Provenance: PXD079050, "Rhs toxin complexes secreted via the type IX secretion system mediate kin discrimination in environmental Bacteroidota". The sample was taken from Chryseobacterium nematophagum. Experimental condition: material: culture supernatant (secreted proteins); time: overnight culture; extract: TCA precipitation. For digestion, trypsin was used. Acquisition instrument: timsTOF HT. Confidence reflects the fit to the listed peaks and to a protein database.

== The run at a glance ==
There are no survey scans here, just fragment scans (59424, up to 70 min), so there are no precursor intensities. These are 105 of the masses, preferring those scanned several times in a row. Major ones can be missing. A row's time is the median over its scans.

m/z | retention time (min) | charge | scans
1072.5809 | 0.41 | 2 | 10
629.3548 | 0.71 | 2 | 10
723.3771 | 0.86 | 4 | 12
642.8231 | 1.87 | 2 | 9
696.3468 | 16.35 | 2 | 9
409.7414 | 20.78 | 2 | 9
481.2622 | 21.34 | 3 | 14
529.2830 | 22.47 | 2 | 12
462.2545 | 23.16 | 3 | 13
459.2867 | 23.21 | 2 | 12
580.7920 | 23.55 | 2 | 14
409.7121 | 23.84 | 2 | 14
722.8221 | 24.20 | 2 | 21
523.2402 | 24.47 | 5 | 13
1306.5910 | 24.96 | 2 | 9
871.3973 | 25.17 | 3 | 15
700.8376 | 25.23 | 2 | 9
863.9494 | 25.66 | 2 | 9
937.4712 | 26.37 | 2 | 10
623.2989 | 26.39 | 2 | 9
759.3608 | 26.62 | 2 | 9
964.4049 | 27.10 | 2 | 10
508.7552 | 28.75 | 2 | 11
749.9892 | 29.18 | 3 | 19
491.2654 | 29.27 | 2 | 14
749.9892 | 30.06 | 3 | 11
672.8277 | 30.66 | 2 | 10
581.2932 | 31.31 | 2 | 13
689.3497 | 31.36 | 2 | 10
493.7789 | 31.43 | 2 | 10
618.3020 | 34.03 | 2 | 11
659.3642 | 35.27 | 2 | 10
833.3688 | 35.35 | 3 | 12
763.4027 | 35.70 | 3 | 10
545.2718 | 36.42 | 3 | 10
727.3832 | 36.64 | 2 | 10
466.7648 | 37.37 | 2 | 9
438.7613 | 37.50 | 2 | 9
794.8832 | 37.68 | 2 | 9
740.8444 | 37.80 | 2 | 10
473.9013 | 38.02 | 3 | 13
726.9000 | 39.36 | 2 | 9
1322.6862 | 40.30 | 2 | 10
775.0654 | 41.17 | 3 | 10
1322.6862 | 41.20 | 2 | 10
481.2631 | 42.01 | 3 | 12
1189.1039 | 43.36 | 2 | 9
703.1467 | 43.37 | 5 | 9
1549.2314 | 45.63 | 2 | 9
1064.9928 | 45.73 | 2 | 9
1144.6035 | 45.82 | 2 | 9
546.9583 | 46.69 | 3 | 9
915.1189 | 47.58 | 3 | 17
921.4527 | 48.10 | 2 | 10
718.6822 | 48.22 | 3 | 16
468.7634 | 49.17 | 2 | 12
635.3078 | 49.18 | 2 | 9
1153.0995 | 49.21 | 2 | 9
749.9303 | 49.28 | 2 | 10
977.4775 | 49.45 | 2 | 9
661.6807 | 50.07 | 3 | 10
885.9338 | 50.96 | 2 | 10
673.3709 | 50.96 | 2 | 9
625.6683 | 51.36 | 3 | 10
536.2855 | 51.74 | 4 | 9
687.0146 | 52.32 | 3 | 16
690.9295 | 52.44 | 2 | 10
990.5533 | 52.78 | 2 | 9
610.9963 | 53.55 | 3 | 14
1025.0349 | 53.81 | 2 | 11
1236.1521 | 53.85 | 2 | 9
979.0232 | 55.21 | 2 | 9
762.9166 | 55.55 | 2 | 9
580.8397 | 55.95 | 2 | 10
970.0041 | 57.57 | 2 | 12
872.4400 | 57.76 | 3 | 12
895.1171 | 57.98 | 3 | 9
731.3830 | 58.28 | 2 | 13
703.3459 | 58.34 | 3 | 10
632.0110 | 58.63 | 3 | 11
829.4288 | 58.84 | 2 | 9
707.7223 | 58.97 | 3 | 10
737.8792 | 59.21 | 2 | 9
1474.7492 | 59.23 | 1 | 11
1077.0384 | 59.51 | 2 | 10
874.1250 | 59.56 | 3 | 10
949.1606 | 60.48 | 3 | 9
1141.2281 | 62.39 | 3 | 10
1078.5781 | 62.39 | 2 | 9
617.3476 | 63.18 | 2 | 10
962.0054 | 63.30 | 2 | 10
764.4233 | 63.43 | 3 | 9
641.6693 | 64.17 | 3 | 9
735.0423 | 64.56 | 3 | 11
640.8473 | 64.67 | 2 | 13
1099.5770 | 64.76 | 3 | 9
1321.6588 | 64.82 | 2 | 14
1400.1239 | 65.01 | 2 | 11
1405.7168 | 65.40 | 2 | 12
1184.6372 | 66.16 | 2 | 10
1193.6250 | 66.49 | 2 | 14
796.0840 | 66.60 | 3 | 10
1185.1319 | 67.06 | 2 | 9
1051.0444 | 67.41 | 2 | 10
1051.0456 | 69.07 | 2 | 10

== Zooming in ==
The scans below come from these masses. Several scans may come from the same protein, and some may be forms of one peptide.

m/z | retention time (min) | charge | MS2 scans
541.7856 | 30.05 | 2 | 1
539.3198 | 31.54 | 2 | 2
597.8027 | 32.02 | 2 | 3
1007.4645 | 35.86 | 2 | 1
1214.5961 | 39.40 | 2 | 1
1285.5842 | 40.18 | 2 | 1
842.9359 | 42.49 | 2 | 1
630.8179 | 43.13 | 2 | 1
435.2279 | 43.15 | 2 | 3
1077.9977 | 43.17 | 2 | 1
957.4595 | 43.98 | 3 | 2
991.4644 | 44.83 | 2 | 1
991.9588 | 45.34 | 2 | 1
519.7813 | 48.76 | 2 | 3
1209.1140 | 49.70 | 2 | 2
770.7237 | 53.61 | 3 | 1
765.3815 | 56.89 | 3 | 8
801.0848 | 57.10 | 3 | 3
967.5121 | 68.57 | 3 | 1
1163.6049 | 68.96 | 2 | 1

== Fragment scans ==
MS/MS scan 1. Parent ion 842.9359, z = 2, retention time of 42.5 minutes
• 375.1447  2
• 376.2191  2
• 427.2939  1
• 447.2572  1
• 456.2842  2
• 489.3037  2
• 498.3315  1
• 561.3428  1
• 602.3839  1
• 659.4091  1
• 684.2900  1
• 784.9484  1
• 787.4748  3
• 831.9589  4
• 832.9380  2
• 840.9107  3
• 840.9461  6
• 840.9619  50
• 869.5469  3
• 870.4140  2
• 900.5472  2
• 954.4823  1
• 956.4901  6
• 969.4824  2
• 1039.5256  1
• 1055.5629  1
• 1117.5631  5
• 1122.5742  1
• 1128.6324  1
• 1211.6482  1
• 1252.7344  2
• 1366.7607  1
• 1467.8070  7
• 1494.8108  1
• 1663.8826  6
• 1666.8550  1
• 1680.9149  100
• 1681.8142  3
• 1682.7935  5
Peak identities:
* 376.2191 = y3 +TQK
* 489.3037 = y4 +I
* 602.3839 = y5 +L
* 787.4748 = y7 +GQ
* 900.5472 = y8 +L
* 1128.6324 = y10 +NN
Sequence: EYTYNNLGQLITQK
Probability correct: 90%
Source protein: Teneurin-like YD-shell domain-containing protein (D1632_10710, A0A3M7LBY0)

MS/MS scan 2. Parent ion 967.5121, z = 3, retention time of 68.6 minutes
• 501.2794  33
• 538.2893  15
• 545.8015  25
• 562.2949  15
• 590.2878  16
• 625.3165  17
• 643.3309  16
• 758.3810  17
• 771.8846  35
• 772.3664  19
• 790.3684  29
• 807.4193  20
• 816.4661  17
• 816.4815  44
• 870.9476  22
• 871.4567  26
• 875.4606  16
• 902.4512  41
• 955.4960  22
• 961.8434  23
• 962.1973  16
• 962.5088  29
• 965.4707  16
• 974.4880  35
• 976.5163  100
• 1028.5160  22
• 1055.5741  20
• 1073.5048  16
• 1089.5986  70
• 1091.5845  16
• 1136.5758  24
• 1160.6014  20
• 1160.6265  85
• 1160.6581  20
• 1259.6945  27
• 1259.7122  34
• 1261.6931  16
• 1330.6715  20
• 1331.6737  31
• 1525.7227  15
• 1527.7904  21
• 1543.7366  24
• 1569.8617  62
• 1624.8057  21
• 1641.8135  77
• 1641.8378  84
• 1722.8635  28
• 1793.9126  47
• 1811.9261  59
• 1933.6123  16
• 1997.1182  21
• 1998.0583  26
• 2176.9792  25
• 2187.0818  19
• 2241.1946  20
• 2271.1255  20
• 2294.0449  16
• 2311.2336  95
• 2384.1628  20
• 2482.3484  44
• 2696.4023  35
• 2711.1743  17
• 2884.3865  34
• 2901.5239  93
Peak identities:
* 816.4815 = y8
* 976.5163 = y9 +C(+57.02)
* 1089.5986 = y10 +L
* 1160.6265 = y11 +A
* 1259.6945 = y12 +V
* 1569.8617 = y15 +PNV
* 1998.0583 = y19
* 2311.2336 = y22 +AEL
* 590.2878 = b7
* 790.3684 = b9 +AE
* 974.4880 = b11 +LA
* 1331.6737 = b14 +DKN
* 771.8846 = b16(2+) +PN
* 1641.8135 = b17 +V
* 870.9476 = b18(2+) +V
* 1811.9261 = b19 +A
* 2271.1255 = b23
* 2384.1628 = b24 +L
* 955.4960 = y18-17(2+)
* 643.3309 = b8-18
* 772.3664 = b9-18
* 1525.7227 = b16-17
* 1624.8057 = b17-17
* 1722.8635 = b18-18
* 1793.9126 = b19-18
* 562.2949 = a7
* 961.8434 = p-17(3+)
* 871.4567 = b18(2+) 13C
Sequence: SGFGAGLAELADKNPNVVALC(+57.02)ADLIGSLK
Probability correct: 90%
Source protein: Transketolase family protein (D1632_15335, A0A3M7L853)

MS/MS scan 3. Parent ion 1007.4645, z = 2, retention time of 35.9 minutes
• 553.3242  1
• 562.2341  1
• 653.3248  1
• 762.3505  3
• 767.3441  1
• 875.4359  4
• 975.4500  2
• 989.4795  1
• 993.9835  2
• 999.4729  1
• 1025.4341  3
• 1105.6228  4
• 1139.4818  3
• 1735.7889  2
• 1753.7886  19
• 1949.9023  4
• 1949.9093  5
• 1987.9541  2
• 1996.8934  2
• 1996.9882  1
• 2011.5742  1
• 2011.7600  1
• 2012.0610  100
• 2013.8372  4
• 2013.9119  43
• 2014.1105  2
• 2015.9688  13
Peak identities:
* 653.3248 = y5
* 1025.4341 = y8 +PC(+57.02)D
* 1139.4818 = y9 +N
* 1753.7886 = y15
* 562.2341 = b5
* 762.3505 = b7 +TV
* 875.4359 = b8 +I
* 989.4795 = b9 +N
* 1735.7889 = y15-18
* 2013.9119 = p
Sequence: M(+15.99)LPGM(+15.99)TVINPC(+57.02)DYNQTK
Probability correct: 90%
Source protein: Transketolase family protein (D1632_15335, A0A3M7L853)

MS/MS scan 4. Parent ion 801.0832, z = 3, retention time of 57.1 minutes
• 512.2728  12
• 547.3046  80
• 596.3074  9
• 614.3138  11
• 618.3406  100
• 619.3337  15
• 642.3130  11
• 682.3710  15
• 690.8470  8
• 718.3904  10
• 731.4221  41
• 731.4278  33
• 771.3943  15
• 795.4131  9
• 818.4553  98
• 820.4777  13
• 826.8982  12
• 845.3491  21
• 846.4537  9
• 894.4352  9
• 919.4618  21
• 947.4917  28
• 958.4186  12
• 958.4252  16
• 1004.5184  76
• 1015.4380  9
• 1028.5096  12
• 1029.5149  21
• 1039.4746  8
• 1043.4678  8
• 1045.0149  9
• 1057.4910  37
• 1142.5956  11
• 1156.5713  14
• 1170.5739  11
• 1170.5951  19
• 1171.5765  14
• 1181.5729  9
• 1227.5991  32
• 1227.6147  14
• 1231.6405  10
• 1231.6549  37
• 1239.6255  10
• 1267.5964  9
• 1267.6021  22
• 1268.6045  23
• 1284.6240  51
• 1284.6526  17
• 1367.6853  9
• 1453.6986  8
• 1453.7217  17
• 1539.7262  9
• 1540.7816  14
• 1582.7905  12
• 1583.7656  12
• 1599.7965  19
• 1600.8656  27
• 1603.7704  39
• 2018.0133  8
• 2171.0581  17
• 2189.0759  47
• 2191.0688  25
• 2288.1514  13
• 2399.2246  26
Peak identities:
* 547.3046 = y5
* 618.3406 = y6 +A
* 731.4221 = y7 +I
* 818.4553 = y8 +S
* 947.4917 = y9 +E
* 1004.5184 = y10 +G
* 1231.6405 = y13 +GGL
* 2189.0759 = y21
* 2288.1514 = y22 +V
* 894.4352 = b8
* 1057.4910 = b9 +Y
* 1170.5739 = b10 +L
* 1227.5991 = b11 +G
* 614.3138 = b11(2+)
* 1284.6240 = b12 +G
* 1583.7656 = b15 +LGE
* 2171.0581 = y21-18
* 1039.4746 = b9-18
* 1267.5964 = b12-17
* 690.8470 = b13-17(2+)
* 826.8982 = b16-18(2+)
* 919.4618 = b18-17(2+)
* 795.4131 = p-17(3+)
* 1171.5765 = b10 13C
Sequence: IVTAEEHNYLGGLGESIAGMLAR
Probability correct: 99%
Source protein: Transketolase family protein (D1632_15335, A0A3M7L853)

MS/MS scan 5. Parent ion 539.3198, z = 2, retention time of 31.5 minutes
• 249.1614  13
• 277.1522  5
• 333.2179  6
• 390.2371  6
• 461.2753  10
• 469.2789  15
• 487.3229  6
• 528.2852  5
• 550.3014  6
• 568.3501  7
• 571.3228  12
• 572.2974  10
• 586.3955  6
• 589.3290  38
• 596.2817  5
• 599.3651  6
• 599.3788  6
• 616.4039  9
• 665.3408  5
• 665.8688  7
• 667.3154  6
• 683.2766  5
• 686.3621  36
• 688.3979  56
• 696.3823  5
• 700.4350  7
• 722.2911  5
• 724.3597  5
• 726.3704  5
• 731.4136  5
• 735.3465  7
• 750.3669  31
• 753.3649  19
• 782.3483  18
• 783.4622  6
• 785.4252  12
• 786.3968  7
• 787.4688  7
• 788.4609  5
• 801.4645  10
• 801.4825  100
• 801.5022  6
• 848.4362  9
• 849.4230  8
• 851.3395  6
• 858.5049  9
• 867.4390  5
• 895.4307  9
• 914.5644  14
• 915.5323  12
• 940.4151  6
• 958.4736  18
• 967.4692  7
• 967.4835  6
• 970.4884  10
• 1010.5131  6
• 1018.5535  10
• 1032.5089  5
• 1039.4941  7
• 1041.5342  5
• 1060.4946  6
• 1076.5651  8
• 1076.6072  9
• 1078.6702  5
Peak identities:
* 461.2753 = y4
* 589.3290 = y5 +Q
* 688.3979 = y6 +V
* 801.4825 = y7 +L
* 914.5644 = y8 +I
* 277.1522 = b2 +YI
* 390.2371 = b3 +L
* 571.3228 = y5-18
* 572.2974 = y5-17
* 783.4622 = y7-18
* 249.1614 = a2
* 469.2789 = int LVQQ
Sequence: YILVQQVSK
Probability correct: 99%
Source protein: DUF4377 domain-containing protein (D1632_12690, A0A3M7L6V6)

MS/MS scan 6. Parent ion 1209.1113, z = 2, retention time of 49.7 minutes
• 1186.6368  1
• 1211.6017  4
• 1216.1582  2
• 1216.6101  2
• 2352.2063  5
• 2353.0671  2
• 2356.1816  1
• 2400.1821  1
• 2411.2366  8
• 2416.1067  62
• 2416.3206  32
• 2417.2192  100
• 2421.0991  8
Peak identities:
* 2417.2192 = p
Sequence: IVTAEEHNYLGGLGESIAGM(+15.99)LAR
Probability correct: 60%
Lower-ranked matches: another sequence or form (40%)
Source protein: Transketolase family protein (D1632_15335, A0A3M7L853), if the peptide is right

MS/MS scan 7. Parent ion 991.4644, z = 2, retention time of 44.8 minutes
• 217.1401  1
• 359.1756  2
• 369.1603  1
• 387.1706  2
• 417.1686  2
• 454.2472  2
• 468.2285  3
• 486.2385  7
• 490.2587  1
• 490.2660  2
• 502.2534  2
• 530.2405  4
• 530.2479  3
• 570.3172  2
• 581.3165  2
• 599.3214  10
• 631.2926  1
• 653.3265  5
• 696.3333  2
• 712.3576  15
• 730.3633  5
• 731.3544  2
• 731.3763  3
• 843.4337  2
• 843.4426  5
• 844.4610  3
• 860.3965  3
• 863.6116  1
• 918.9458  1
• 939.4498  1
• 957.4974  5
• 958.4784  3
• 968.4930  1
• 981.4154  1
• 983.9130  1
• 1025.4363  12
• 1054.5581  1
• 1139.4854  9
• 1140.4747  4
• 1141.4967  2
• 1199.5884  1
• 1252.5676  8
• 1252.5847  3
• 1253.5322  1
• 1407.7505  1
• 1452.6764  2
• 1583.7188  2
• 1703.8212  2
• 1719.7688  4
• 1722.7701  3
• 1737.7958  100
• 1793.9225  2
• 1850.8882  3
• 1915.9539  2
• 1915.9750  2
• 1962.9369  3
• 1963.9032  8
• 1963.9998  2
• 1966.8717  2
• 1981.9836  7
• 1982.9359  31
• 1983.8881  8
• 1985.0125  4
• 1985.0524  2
Against scan 3, this peptide measures about 32.00 Da lighter. Shared peaks include scan 3's y5, y8 and y9. Moved by the same mass: that scan's b7 to 730.3633, b8 to 843.4426, b9 to 957.4974.
Peak identities:
* 490.2587 = y4
* 653.3265 = y5 +Y
* 1025.4363 = y8 +PC(+57.02)D
* 1139.4854 = y9 +N
* 1252.5676 = y10 +I
* 1452.6764 = y12 +TV
* 1583.7188 = y13 +M
* 1737.7958 = y15 +PG
* 1850.8882 = y16 +L
* 530.2479 = b5
* 631.2926 = b6 +T
* 730.3633 = b7 +V
* 843.4426 = b8 +I
* 957.4974 = b9 +N
* 1054.5581 = b10 +P
* 1719.7688 = y15-18
* 860.3965 = y15-18(2+)
* 712.3576 = b7-18
* 217.1401 = a2
* 502.2534 = a5
* 387.1706 = int PGMT
* 486.2385 = int PGMTV
* 599.3214 = int PGMTVI
Sequence: MLPGMTVINPC(+57.02)DYNQTK
Probability correct: 99%
Source protein: Transketolase family protein (D1632_15335, A0A3M7L853)

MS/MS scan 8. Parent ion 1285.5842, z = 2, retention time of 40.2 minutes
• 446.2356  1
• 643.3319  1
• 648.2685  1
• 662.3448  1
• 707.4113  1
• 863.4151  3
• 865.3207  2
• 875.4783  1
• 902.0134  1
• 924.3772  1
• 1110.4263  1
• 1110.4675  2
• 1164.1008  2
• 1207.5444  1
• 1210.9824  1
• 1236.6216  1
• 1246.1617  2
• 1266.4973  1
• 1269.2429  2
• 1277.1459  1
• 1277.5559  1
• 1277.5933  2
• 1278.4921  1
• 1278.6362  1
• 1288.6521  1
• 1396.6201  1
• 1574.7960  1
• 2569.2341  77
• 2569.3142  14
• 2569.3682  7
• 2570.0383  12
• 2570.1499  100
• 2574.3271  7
Peak identities:
* 446.2356 = y4
* 863.4151 = y8
* 648.2685 = b6
* 1110.4675 = b10
* 2570.1499 = p
Sequence: GDDKTMMMTVGPQTVDC(+57.02)TGVAPMK
Probability correct: 60%
Lower-ranked matches: another sequence or form (40%)
Source protein: DUF4377 domain-containing protein (D1632_12690, A0A3M7L6V6), if the peptide is right

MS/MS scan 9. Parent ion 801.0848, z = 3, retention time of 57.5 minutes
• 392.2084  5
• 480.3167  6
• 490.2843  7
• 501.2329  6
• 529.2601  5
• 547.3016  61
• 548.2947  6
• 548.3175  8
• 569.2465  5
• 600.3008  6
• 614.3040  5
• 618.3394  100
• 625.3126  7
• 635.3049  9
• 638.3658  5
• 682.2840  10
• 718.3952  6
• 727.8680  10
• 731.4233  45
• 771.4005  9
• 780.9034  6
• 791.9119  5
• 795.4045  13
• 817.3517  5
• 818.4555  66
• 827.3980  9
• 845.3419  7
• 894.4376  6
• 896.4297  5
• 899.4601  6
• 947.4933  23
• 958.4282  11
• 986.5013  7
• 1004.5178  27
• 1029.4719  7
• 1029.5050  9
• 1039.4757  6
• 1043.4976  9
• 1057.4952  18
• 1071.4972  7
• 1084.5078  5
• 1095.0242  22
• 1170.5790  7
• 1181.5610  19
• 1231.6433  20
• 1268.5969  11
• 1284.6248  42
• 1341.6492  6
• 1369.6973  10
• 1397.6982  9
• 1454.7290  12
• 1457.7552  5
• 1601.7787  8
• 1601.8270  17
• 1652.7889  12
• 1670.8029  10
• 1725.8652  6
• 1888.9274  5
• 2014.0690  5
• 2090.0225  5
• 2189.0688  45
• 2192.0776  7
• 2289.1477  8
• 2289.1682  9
The same precursor as scan 4 and at about the same time. The peaks in common include that scan's y5, y6, y7, y8, y9, y10, y13 and y21.
Peak identities:
* 490.2843 = y4
* 547.3016 = y5 +G
* 618.3394 = y6 +A
* 731.4233 = y7 +I
* 818.4555 = y8 +S
* 947.4933 = y9 +E
* 1004.5178 = y10 +G
* 1231.6433 = y13 +GGL
* 2189.0688 = y21
* 894.4376 = b8
* 1057.4952 = b9 +Y
* 1170.5790 = b10 +L
* 614.3040 = b11(2+) +G
* 1284.6248 = b12 +G
* 1397.6982 = b13 +L
* 1454.7290 = b14 +G
* 727.8680 = b14(2+)
* 1670.8029 = b16 +ES
* 986.5013 = y10-18
* 1039.4757 = b9-18
* 1652.7889 = b16-18
* 827.3980 = b16-17(2+)
* 1029.5050 = a9
* 795.4045 = p-17(3+)
Sequence: IVTAEEHNYLGGLGESIAGMLAR
Probability correct: 99%
Source protein: Transketolase family protein (D1632_15335, A0A3M7L853)

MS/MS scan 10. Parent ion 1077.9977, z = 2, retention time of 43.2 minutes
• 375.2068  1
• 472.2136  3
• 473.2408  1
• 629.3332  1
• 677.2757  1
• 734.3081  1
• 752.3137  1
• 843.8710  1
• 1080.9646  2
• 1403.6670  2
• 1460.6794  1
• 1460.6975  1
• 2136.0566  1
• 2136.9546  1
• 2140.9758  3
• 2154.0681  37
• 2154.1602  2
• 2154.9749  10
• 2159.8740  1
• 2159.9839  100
Peak identities:
* 375.2068 = y3 +PMK
* 1403.6670 = y13
* 1460.6794 = y14 +G
* 752.3137 = b7
* 677.2757 = b6-18
* 734.3081 = b7-18
* 2154.9749 = p
Sequence: TMMMTVGPQTVDC(+57.02)TGVAPMK
Probability correct: 60%
Lower-ranked matches: another sequence or form (40%)
Source protein: DUF4377 domain-containing protein (D1632_12690, A0A3M7L6V6), if the peptide is right

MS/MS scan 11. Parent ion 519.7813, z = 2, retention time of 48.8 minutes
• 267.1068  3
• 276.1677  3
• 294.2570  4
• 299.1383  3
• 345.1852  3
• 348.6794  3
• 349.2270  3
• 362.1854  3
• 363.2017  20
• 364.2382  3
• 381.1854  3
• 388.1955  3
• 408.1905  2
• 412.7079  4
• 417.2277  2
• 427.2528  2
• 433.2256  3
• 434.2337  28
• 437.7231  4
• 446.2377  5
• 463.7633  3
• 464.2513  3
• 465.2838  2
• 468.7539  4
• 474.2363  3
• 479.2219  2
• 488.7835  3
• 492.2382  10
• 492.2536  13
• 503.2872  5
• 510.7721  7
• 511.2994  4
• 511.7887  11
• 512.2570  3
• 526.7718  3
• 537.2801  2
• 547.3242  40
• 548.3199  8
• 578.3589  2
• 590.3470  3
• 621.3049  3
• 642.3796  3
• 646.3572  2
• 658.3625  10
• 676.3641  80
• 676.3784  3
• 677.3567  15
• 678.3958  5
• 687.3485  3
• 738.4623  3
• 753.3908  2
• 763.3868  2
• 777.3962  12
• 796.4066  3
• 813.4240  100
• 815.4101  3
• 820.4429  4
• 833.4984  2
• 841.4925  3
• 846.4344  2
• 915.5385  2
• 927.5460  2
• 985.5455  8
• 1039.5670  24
Peak identities:
* 492.2382 = y4
* 676.3641 = y6 +AI
* 276.1677 = b2 +KF
* 363.2017 = b3 +S
* 434.2337 = b4 +A
* 547.3242 = b5 +I
* 763.3868 = b7 +TD
* 437.7231 = b8-18(2+)
* 510.7721 = p-18(2+)
Sequence: KFSAITDEK
Probability correct: 55%
Lower-ranked matches: another sequence or form (45%)
Source protein: TonB-dependent receptor (D1632_06325, A0A3M7LCK8), if the peptide is right

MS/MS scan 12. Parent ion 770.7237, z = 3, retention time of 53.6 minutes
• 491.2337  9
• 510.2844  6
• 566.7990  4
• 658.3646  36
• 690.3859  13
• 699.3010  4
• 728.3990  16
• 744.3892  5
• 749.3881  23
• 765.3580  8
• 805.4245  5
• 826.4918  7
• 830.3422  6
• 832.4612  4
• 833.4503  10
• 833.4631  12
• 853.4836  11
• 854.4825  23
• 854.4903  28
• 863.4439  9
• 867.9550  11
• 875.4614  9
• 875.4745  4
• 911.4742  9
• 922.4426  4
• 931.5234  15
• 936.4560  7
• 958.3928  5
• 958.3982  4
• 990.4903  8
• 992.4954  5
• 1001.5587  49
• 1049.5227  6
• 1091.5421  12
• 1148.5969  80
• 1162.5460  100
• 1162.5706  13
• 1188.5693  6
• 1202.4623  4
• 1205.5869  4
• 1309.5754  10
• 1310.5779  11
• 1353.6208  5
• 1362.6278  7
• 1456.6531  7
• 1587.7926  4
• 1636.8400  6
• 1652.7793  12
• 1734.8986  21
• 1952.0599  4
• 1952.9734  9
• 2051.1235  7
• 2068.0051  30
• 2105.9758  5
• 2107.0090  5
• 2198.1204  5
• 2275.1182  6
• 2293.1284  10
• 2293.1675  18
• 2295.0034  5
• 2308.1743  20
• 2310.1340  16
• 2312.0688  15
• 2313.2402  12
Peak identities:
* 690.3859 = y6
* 936.4560 = y8 +DM
* 1162.5460 = y10 +PE
* 1309.5754 = y11 +M(+15.99)
* 1456.6531 = y12 +F
* 1652.7793 = y14 +PV
* 658.3646 = b6
* 854.4903 = b8 +PV
* 1001.5587 = b9 +F
* 1148.5969 = b10 +M(+15.99)
* 2107.0090 = b18
* 826.4918 = a8
* 749.3881 = p-64(3+)
* 2310.1340 = p
* 491.2337 = int PVFM(+15.99)
* 1310.5779 = y11 13C
Sequence: FGRPTVPVFM(+15.99)PEDMPFEIGK
Probability correct: 90%
Source protein: Transketolase family protein (D1632_15335, A0A3M7L853)

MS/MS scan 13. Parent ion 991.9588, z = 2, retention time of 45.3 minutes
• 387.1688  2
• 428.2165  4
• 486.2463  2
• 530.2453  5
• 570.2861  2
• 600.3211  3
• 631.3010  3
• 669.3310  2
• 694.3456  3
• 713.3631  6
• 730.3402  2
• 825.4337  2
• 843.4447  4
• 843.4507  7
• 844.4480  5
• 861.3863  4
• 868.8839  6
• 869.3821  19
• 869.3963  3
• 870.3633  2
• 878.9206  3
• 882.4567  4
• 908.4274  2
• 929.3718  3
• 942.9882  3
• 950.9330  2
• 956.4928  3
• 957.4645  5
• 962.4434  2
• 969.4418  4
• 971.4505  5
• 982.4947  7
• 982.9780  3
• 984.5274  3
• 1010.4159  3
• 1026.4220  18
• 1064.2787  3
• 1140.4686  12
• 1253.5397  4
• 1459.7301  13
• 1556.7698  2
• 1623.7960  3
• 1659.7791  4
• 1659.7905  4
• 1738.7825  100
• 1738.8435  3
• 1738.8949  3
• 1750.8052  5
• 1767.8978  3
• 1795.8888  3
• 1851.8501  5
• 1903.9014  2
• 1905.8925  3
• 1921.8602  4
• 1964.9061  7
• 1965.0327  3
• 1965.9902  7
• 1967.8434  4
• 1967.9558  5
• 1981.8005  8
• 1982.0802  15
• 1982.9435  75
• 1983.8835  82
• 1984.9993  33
Peak identities:
* 929.3718 = y7
* 1026.4220 = y8 +P
* 1140.4686 = y9 +N
* 1253.5397 = y10 +I
* 1738.7825 = y15
* 1851.8501 = y16 +L
* 530.2453 = b5
* 631.3010 = b6 +T
* 843.4447 = b8 +VI
* 861.3863 = y15-17(2+)
* 825.4337 = b8-18
* 387.1688 = int PGMT
Sequence: MLPGMTVINPC(+57.02)DYNQ(+0.98)TK
Probability correct: 15%
Lower-ranked matches: MLPGMTVINPC(+57.02)DYN(+0.98)QTK (10%); another sequence or form (75%)
Source protein: Transketolase family protein (D1632_15335, A0A3M7L853), if the peptide is right

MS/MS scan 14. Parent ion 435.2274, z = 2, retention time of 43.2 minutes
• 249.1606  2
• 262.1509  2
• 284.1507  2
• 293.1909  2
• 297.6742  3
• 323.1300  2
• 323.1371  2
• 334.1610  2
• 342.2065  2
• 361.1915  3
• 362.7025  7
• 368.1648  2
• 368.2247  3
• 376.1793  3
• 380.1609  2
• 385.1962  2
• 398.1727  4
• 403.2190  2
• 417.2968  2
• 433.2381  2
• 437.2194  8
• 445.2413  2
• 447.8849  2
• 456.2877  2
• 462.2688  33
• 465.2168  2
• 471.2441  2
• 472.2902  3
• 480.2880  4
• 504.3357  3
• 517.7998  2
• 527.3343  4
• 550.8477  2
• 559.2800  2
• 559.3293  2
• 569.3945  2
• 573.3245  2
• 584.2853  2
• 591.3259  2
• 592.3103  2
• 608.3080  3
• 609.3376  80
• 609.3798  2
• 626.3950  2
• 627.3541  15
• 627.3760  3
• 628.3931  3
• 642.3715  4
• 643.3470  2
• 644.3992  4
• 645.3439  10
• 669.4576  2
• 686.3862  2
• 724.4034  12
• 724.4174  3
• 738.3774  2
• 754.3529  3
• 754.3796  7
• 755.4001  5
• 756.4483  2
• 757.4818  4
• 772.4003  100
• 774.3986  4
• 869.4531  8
Peak identities:
* 262.1509 = y2 +SR
* 462.2688 = y4 +SL
* 609.3376 = y5 +F
* 772.4003 = y6 +Y
* 608.3080 = b5
* 445.2413 = y4-17
* 591.3259 = y5-18
* 592.3103 = y5-17
* 869.4531 = p
* 380.1609 = int YFS-18
* 398.1727 = int YFS
Sequence: PYFSLSR
Probability correct: 95%
Source protein: Teneurin-like YD-shell domain-containing protein (D1632_10710, A0A3M7LBY0)

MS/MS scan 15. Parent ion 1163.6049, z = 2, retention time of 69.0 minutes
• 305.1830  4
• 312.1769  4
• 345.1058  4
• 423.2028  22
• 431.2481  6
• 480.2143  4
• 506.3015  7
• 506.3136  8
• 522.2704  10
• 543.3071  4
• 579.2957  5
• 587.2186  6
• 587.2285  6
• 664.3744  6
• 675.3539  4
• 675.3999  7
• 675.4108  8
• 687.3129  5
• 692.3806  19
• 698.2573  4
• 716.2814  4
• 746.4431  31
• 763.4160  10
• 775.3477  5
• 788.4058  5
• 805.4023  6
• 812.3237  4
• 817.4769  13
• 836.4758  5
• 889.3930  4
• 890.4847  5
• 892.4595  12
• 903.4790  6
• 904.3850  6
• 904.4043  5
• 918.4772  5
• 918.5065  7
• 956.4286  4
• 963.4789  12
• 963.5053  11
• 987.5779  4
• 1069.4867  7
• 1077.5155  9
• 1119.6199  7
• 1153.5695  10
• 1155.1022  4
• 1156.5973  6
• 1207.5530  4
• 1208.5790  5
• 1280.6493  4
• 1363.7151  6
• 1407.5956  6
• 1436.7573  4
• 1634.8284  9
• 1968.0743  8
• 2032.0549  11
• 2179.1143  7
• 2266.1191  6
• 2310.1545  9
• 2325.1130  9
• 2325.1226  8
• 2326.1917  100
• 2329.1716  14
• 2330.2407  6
Peak identities:
* 305.1830 = y3 +TGK
* 675.3999 = y7
* 746.4431 = y8 +A
* 817.4769 = y9 +A
* 987.5779 = y11 +GL
* 1363.7151 = y14 +NMM
* 1634.8284 = y17 +AEA
* 2032.0549 = y21
* 2179.1143 = y22 +F
* 423.2028 = b3 +FFQ
* 522.2704 = b4 +V
* 579.2957 = b5 +G
* 692.3806 = b6 +I
* 763.4160 = b7 +A
* 892.4595 = b8 +E
* 963.5053 = b9 +A
* 1208.5790 = b11 +NM
* 675.3539 = b6-17
* 1155.1022 = p-17(2+)
* 2326.1917 = p
Sequence: FFQVGIAEANMMGLAAGLSITGK
Probability correct: 99%
Source protein: Transketolase family protein (D1632_15335, A0A3M7L853)

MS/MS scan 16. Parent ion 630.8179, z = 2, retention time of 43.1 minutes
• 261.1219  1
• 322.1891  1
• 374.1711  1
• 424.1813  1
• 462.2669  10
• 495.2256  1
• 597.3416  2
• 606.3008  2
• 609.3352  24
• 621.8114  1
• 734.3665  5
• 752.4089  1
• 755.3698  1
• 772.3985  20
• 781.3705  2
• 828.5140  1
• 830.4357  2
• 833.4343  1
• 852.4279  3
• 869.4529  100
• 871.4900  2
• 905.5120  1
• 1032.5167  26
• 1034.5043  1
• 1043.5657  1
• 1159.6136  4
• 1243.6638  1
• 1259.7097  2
Against scan 14, this peptide measures about 391.18 Da heavier. Shared peaks include scan 14's y4, y5 and y6.
Peak identities:
* 462.2669 = y4
* 609.3352 = y5 +F
* 772.3985 = y6 +Y
* 869.4529 = y7 +P
* 1032.5167 = y8 +Y
* 755.3698 = y6-17
* 852.4279 = y7-17
* 374.1711 = b3-18
* 621.8114 = p-18(2+)
* 261.1219 = int YP
* 495.2256 = int PYFS
Sequence: EVYPYFSLSR
Probability correct: 99%
Source protein: Teneurin-like YD-shell domain-containing protein (D1632_10710, A0A3M7LBY0)

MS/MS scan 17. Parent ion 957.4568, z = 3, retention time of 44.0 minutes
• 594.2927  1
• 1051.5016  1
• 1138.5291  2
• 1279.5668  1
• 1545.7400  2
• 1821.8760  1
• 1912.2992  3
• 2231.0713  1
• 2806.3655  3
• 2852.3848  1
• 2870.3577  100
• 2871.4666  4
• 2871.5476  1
Peak identities:
* 1051.5016 = y9
* 1545.7400 = y14
* 2231.0713 = y21
* 1138.5291 = b22(2+)
* 2870.3577 = p
Sequence: IC(+57.02)ASHAGLTLGEDGATHQVLEDIGM(+15.99)MK
Probability correct: 30%
Lower-ranked matches: IC(+57.02)ASHAGLTLGEDGATHQVLEDIGMM(+15.99)K (30%); another sequence or form (40%)
Source protein: Transketolase family protein (D1632_15335, A0A3M7L853), if the peptide is right

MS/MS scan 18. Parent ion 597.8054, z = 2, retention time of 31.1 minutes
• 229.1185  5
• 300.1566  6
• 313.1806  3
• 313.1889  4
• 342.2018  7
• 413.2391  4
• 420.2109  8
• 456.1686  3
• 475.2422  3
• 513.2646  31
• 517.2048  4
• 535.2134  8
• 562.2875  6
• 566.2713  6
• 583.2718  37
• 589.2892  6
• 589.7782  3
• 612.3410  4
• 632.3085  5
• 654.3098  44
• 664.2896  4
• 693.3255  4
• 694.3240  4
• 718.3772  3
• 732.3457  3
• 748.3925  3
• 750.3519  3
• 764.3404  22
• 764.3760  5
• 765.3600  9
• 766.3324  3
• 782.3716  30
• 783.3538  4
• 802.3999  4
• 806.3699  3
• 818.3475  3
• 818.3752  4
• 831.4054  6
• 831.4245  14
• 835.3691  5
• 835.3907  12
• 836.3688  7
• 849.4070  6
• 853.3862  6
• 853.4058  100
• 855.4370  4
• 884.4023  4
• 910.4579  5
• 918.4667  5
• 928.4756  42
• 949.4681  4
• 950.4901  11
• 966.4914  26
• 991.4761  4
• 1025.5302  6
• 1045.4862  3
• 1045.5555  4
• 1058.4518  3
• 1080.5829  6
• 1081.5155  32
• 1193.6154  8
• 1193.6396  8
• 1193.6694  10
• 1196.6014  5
Peak identities:
* 420.2109 = y4
* 583.2718 = y5 +Y
* 654.3098 = y6 +A
* 782.3716 = y7 +Q
* 853.4058 = y8 +A
* 966.4914 = y9 +I
* 1081.5155 = y10 +D
* 229.1185 = b2 +ID
* 342.2018 = b3 +I
* 413.2391 = b4 +A
* 612.3410 = b6 +QA
* 835.3907 = y8-18
* 949.4681 = y9-17
* 589.2892 = p-17(2+)
* 300.1566 = int DIA
* 313.1889 = int IAQ
Sequence: IDIAQAYGDTK
Probability correct: 99%
Source protein: Teneurin-like YD-shell domain-containing protein (D1632_10710, A0A3M7LBY0)

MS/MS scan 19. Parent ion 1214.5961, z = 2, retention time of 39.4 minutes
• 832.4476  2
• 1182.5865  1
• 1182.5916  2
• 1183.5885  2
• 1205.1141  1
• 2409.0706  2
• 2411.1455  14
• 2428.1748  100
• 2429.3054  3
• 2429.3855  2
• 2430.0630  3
Peak identities:
* 832.4476 = y7
* 1182.5916 = p-64(2+)
* 2428.1748 = p
Sequence: QEFVAVNDTFGESATPAELM(+15.99)KK
Probability correct: 60%
Lower-ranked matches: another sequence or form (40%)
Source protein: Transketolase family protein (D1632_15335, A0A3M7L853), if the peptide is right

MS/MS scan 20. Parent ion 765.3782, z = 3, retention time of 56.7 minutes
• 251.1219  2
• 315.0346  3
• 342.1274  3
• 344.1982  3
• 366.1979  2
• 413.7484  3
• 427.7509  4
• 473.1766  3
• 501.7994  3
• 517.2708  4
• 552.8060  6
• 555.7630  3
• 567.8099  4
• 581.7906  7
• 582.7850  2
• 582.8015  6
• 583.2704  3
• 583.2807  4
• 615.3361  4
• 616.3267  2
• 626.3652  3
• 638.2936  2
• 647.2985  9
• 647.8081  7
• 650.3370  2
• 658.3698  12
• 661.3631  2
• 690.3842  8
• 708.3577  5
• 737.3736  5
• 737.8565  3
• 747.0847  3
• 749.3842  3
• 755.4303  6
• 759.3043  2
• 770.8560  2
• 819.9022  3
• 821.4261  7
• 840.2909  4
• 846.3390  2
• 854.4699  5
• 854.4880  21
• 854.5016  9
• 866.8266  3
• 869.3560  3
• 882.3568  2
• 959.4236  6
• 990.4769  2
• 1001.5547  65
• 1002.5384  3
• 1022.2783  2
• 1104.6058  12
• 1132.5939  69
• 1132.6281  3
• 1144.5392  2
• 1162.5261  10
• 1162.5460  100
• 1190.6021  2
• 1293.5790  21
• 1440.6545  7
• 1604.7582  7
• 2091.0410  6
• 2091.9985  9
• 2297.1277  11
Compared with scan 12, the neutral mass is about 16.04 Da lighter. Shared peaks include scan 12's b6, b8, b9, y6 and y10.
Peak identities:
* 690.3842 = y6
* 821.4261 = y7 +M
* 1162.5460 = y10 +PED
* 1293.5790 = y11 +M
* 647.2985 = y11(2+)
* 1440.6545 = y12 +F
* 658.3698 = b6
* 755.4303 = b7 +P
* 854.4880 = b8 +V
* 427.7509 = b8(2+)
* 1001.5547 = b9 +F
* 1132.5939 = b10 +M
* 615.3361 = b11(2+) +P
* 737.3736 = b13(2+) +ED
* 1604.7582 = b14 +M
* 2091.0410 = b18
* 1144.5392 = y10-18
* 638.2936 = y11-18(2+)
* 1104.6058 = a10
* 344.1982 = int PVF
Sequence: FGRPTVPVFMPEDMPFEIGK
Probability correct: 90%
Source protein: Transketolase family protein (D1632_15335, A0A3M7L853)

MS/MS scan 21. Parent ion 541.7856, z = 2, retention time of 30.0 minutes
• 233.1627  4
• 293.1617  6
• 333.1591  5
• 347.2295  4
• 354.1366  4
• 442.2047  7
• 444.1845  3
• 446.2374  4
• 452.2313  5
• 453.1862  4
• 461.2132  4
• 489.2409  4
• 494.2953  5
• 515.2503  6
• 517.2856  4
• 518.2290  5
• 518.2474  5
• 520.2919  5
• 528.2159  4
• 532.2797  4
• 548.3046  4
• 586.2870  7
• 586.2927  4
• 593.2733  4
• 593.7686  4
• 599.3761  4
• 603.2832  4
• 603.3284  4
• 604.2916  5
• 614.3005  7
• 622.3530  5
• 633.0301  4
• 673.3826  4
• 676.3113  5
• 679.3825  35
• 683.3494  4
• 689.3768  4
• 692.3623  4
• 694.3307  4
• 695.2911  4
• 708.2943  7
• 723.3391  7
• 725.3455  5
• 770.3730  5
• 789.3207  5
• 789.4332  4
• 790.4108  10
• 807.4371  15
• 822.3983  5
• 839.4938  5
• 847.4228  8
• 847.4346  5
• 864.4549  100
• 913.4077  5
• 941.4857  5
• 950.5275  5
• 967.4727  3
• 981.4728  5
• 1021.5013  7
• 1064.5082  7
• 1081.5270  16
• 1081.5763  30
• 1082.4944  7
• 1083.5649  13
Peak identities:
* 347.2295 = y3 +ISK
* 494.2953 = y4 +F
* 622.3530 = y5 +Q
* 679.3825 = y6 +G
* 807.4371 = y7 +Q
* 864.4549 = y8 +G
* 461.2132 = b5
* 789.4332 = y7-18
* 790.4108 = y7-17
* 847.4346 = y8-17
* 444.1845 = b5-17
* 446.2374 = int GQFI
Sequence: AFGQGQFISK
Probability correct: 99%
Source protein: Teneurin-like YD-shell domain-containing protein (D1632_10710, A0A3M7LBY0)

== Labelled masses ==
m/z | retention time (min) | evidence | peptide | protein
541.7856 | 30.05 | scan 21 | AFGQGQFISK | Teneurin-like YD-shell domain-containing protein (A0A3M7LBY0)
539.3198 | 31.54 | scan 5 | YILVQQVSK | DUF4377 domain-containing protein (A0A3M7L6V6)
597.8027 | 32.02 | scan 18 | IDIAQAYGDTK | Teneurin-like YD-shell domain-containing protein (A0A3M7LBY0)
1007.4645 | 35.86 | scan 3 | M(+15.99)LPGM(+15.99)TVINPC(+57.02)DYNQTK | Transketolase family protein (A0A3M7L853)
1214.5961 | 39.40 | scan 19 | QEFVAVNDTFGESATPAELM(+15.99)KK (uncertain) | Transketolase family protein (A0A3M7L853), if the peptide is right
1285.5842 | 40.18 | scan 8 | GDDKTMMMTVGPQTVDC(+57.02)TGVAPMK (uncertain) | DUF4377 domain-containing protein (A0A3M7L6V6), if the peptide is right
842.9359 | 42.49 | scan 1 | EYTYNNLGQLITQK | Teneurin-like YD-shell domain-containing protein (A0A3M7LBY0)
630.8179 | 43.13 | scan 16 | EVYPYFSLSR | Teneurin-like YD-shell domain-containing protein (A0A3M7LBY0)
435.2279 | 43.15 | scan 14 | PYFSLSR | Teneurin-like YD-shell domain-containing protein (A0A3M7LBY0)
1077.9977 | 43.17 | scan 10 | TMMMTVGPQTVDC(+57.02)TGVAPMK (uncertain) | DUF4377 domain-containing protein (A0A3M7L6V6), if the peptide is right
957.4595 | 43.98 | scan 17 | IC(+57.02)ASHAGLTLGEDGATHQVLEDIGM(+15.99)MK (only a guess) | Transketolase family protein (A0A3M7L853), if the peptide is right
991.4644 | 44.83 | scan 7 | MLPGMTVINPC(+57.02)DYNQTK | Transketolase family protein (A0A3M7L853)
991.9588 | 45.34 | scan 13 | MLPGMTVINPC(+57.02)DYNQ(+0.98)TK (only a guess) | Transketolase family protein (A0A3M7L853), if the peptide is right
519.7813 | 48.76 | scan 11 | KFSAITDEK (uncertain) | TonB-dependent receptor (A0A3M7LCK8), if the peptide is right
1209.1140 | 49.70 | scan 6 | IVTAEEHNYLGGLGESIAGM(+15.99)LAR (uncertain) | Transketolase family protein (A0A3M7L853), if the peptide is right
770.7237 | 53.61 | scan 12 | FGRPTVPVFM(+15.99)PEDMPFEIGK | Transketolase family protein (A0A3M7L853)
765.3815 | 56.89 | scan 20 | FGRPTVPVFMPEDMPFEIGK | Transketolase family protein (A0A3M7L853)
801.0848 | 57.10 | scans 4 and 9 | IVTAEEHNYLGGLGESIAGMLAR | Transketolase family protein (A0A3M7L853)
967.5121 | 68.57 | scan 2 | SGFGAGLAELADKNPNVVALC(+57.02)ADLIGSLK | Transketolase family protein (A0A3M7L853)
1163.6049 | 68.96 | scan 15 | FFQVGIAEANMMGLAAGLSITGK | Transketolase family protein (A0A3M7L853)

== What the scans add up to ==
- Scans 1, 14, 16, 18 and 21: 5 peptides of Teneurin-like YD-shell domain-containing protein (D1632_10710, A0A3M7LBY0). These scans cover residues 186-195, 391-401, 561-570 and 723-736 of its 1336 residues.
- Scans 2, 3, 4, 7, 9, 12, 15 and 20: 5 peptides of Transketolase family protein (D1632_15335, A0A3M7L853). These scans cover residues 13-41, 53-75, 134-150, 167-186 and 248-270 of its 314 residues. Scans 6, 13, 17 and 19 may belong here too.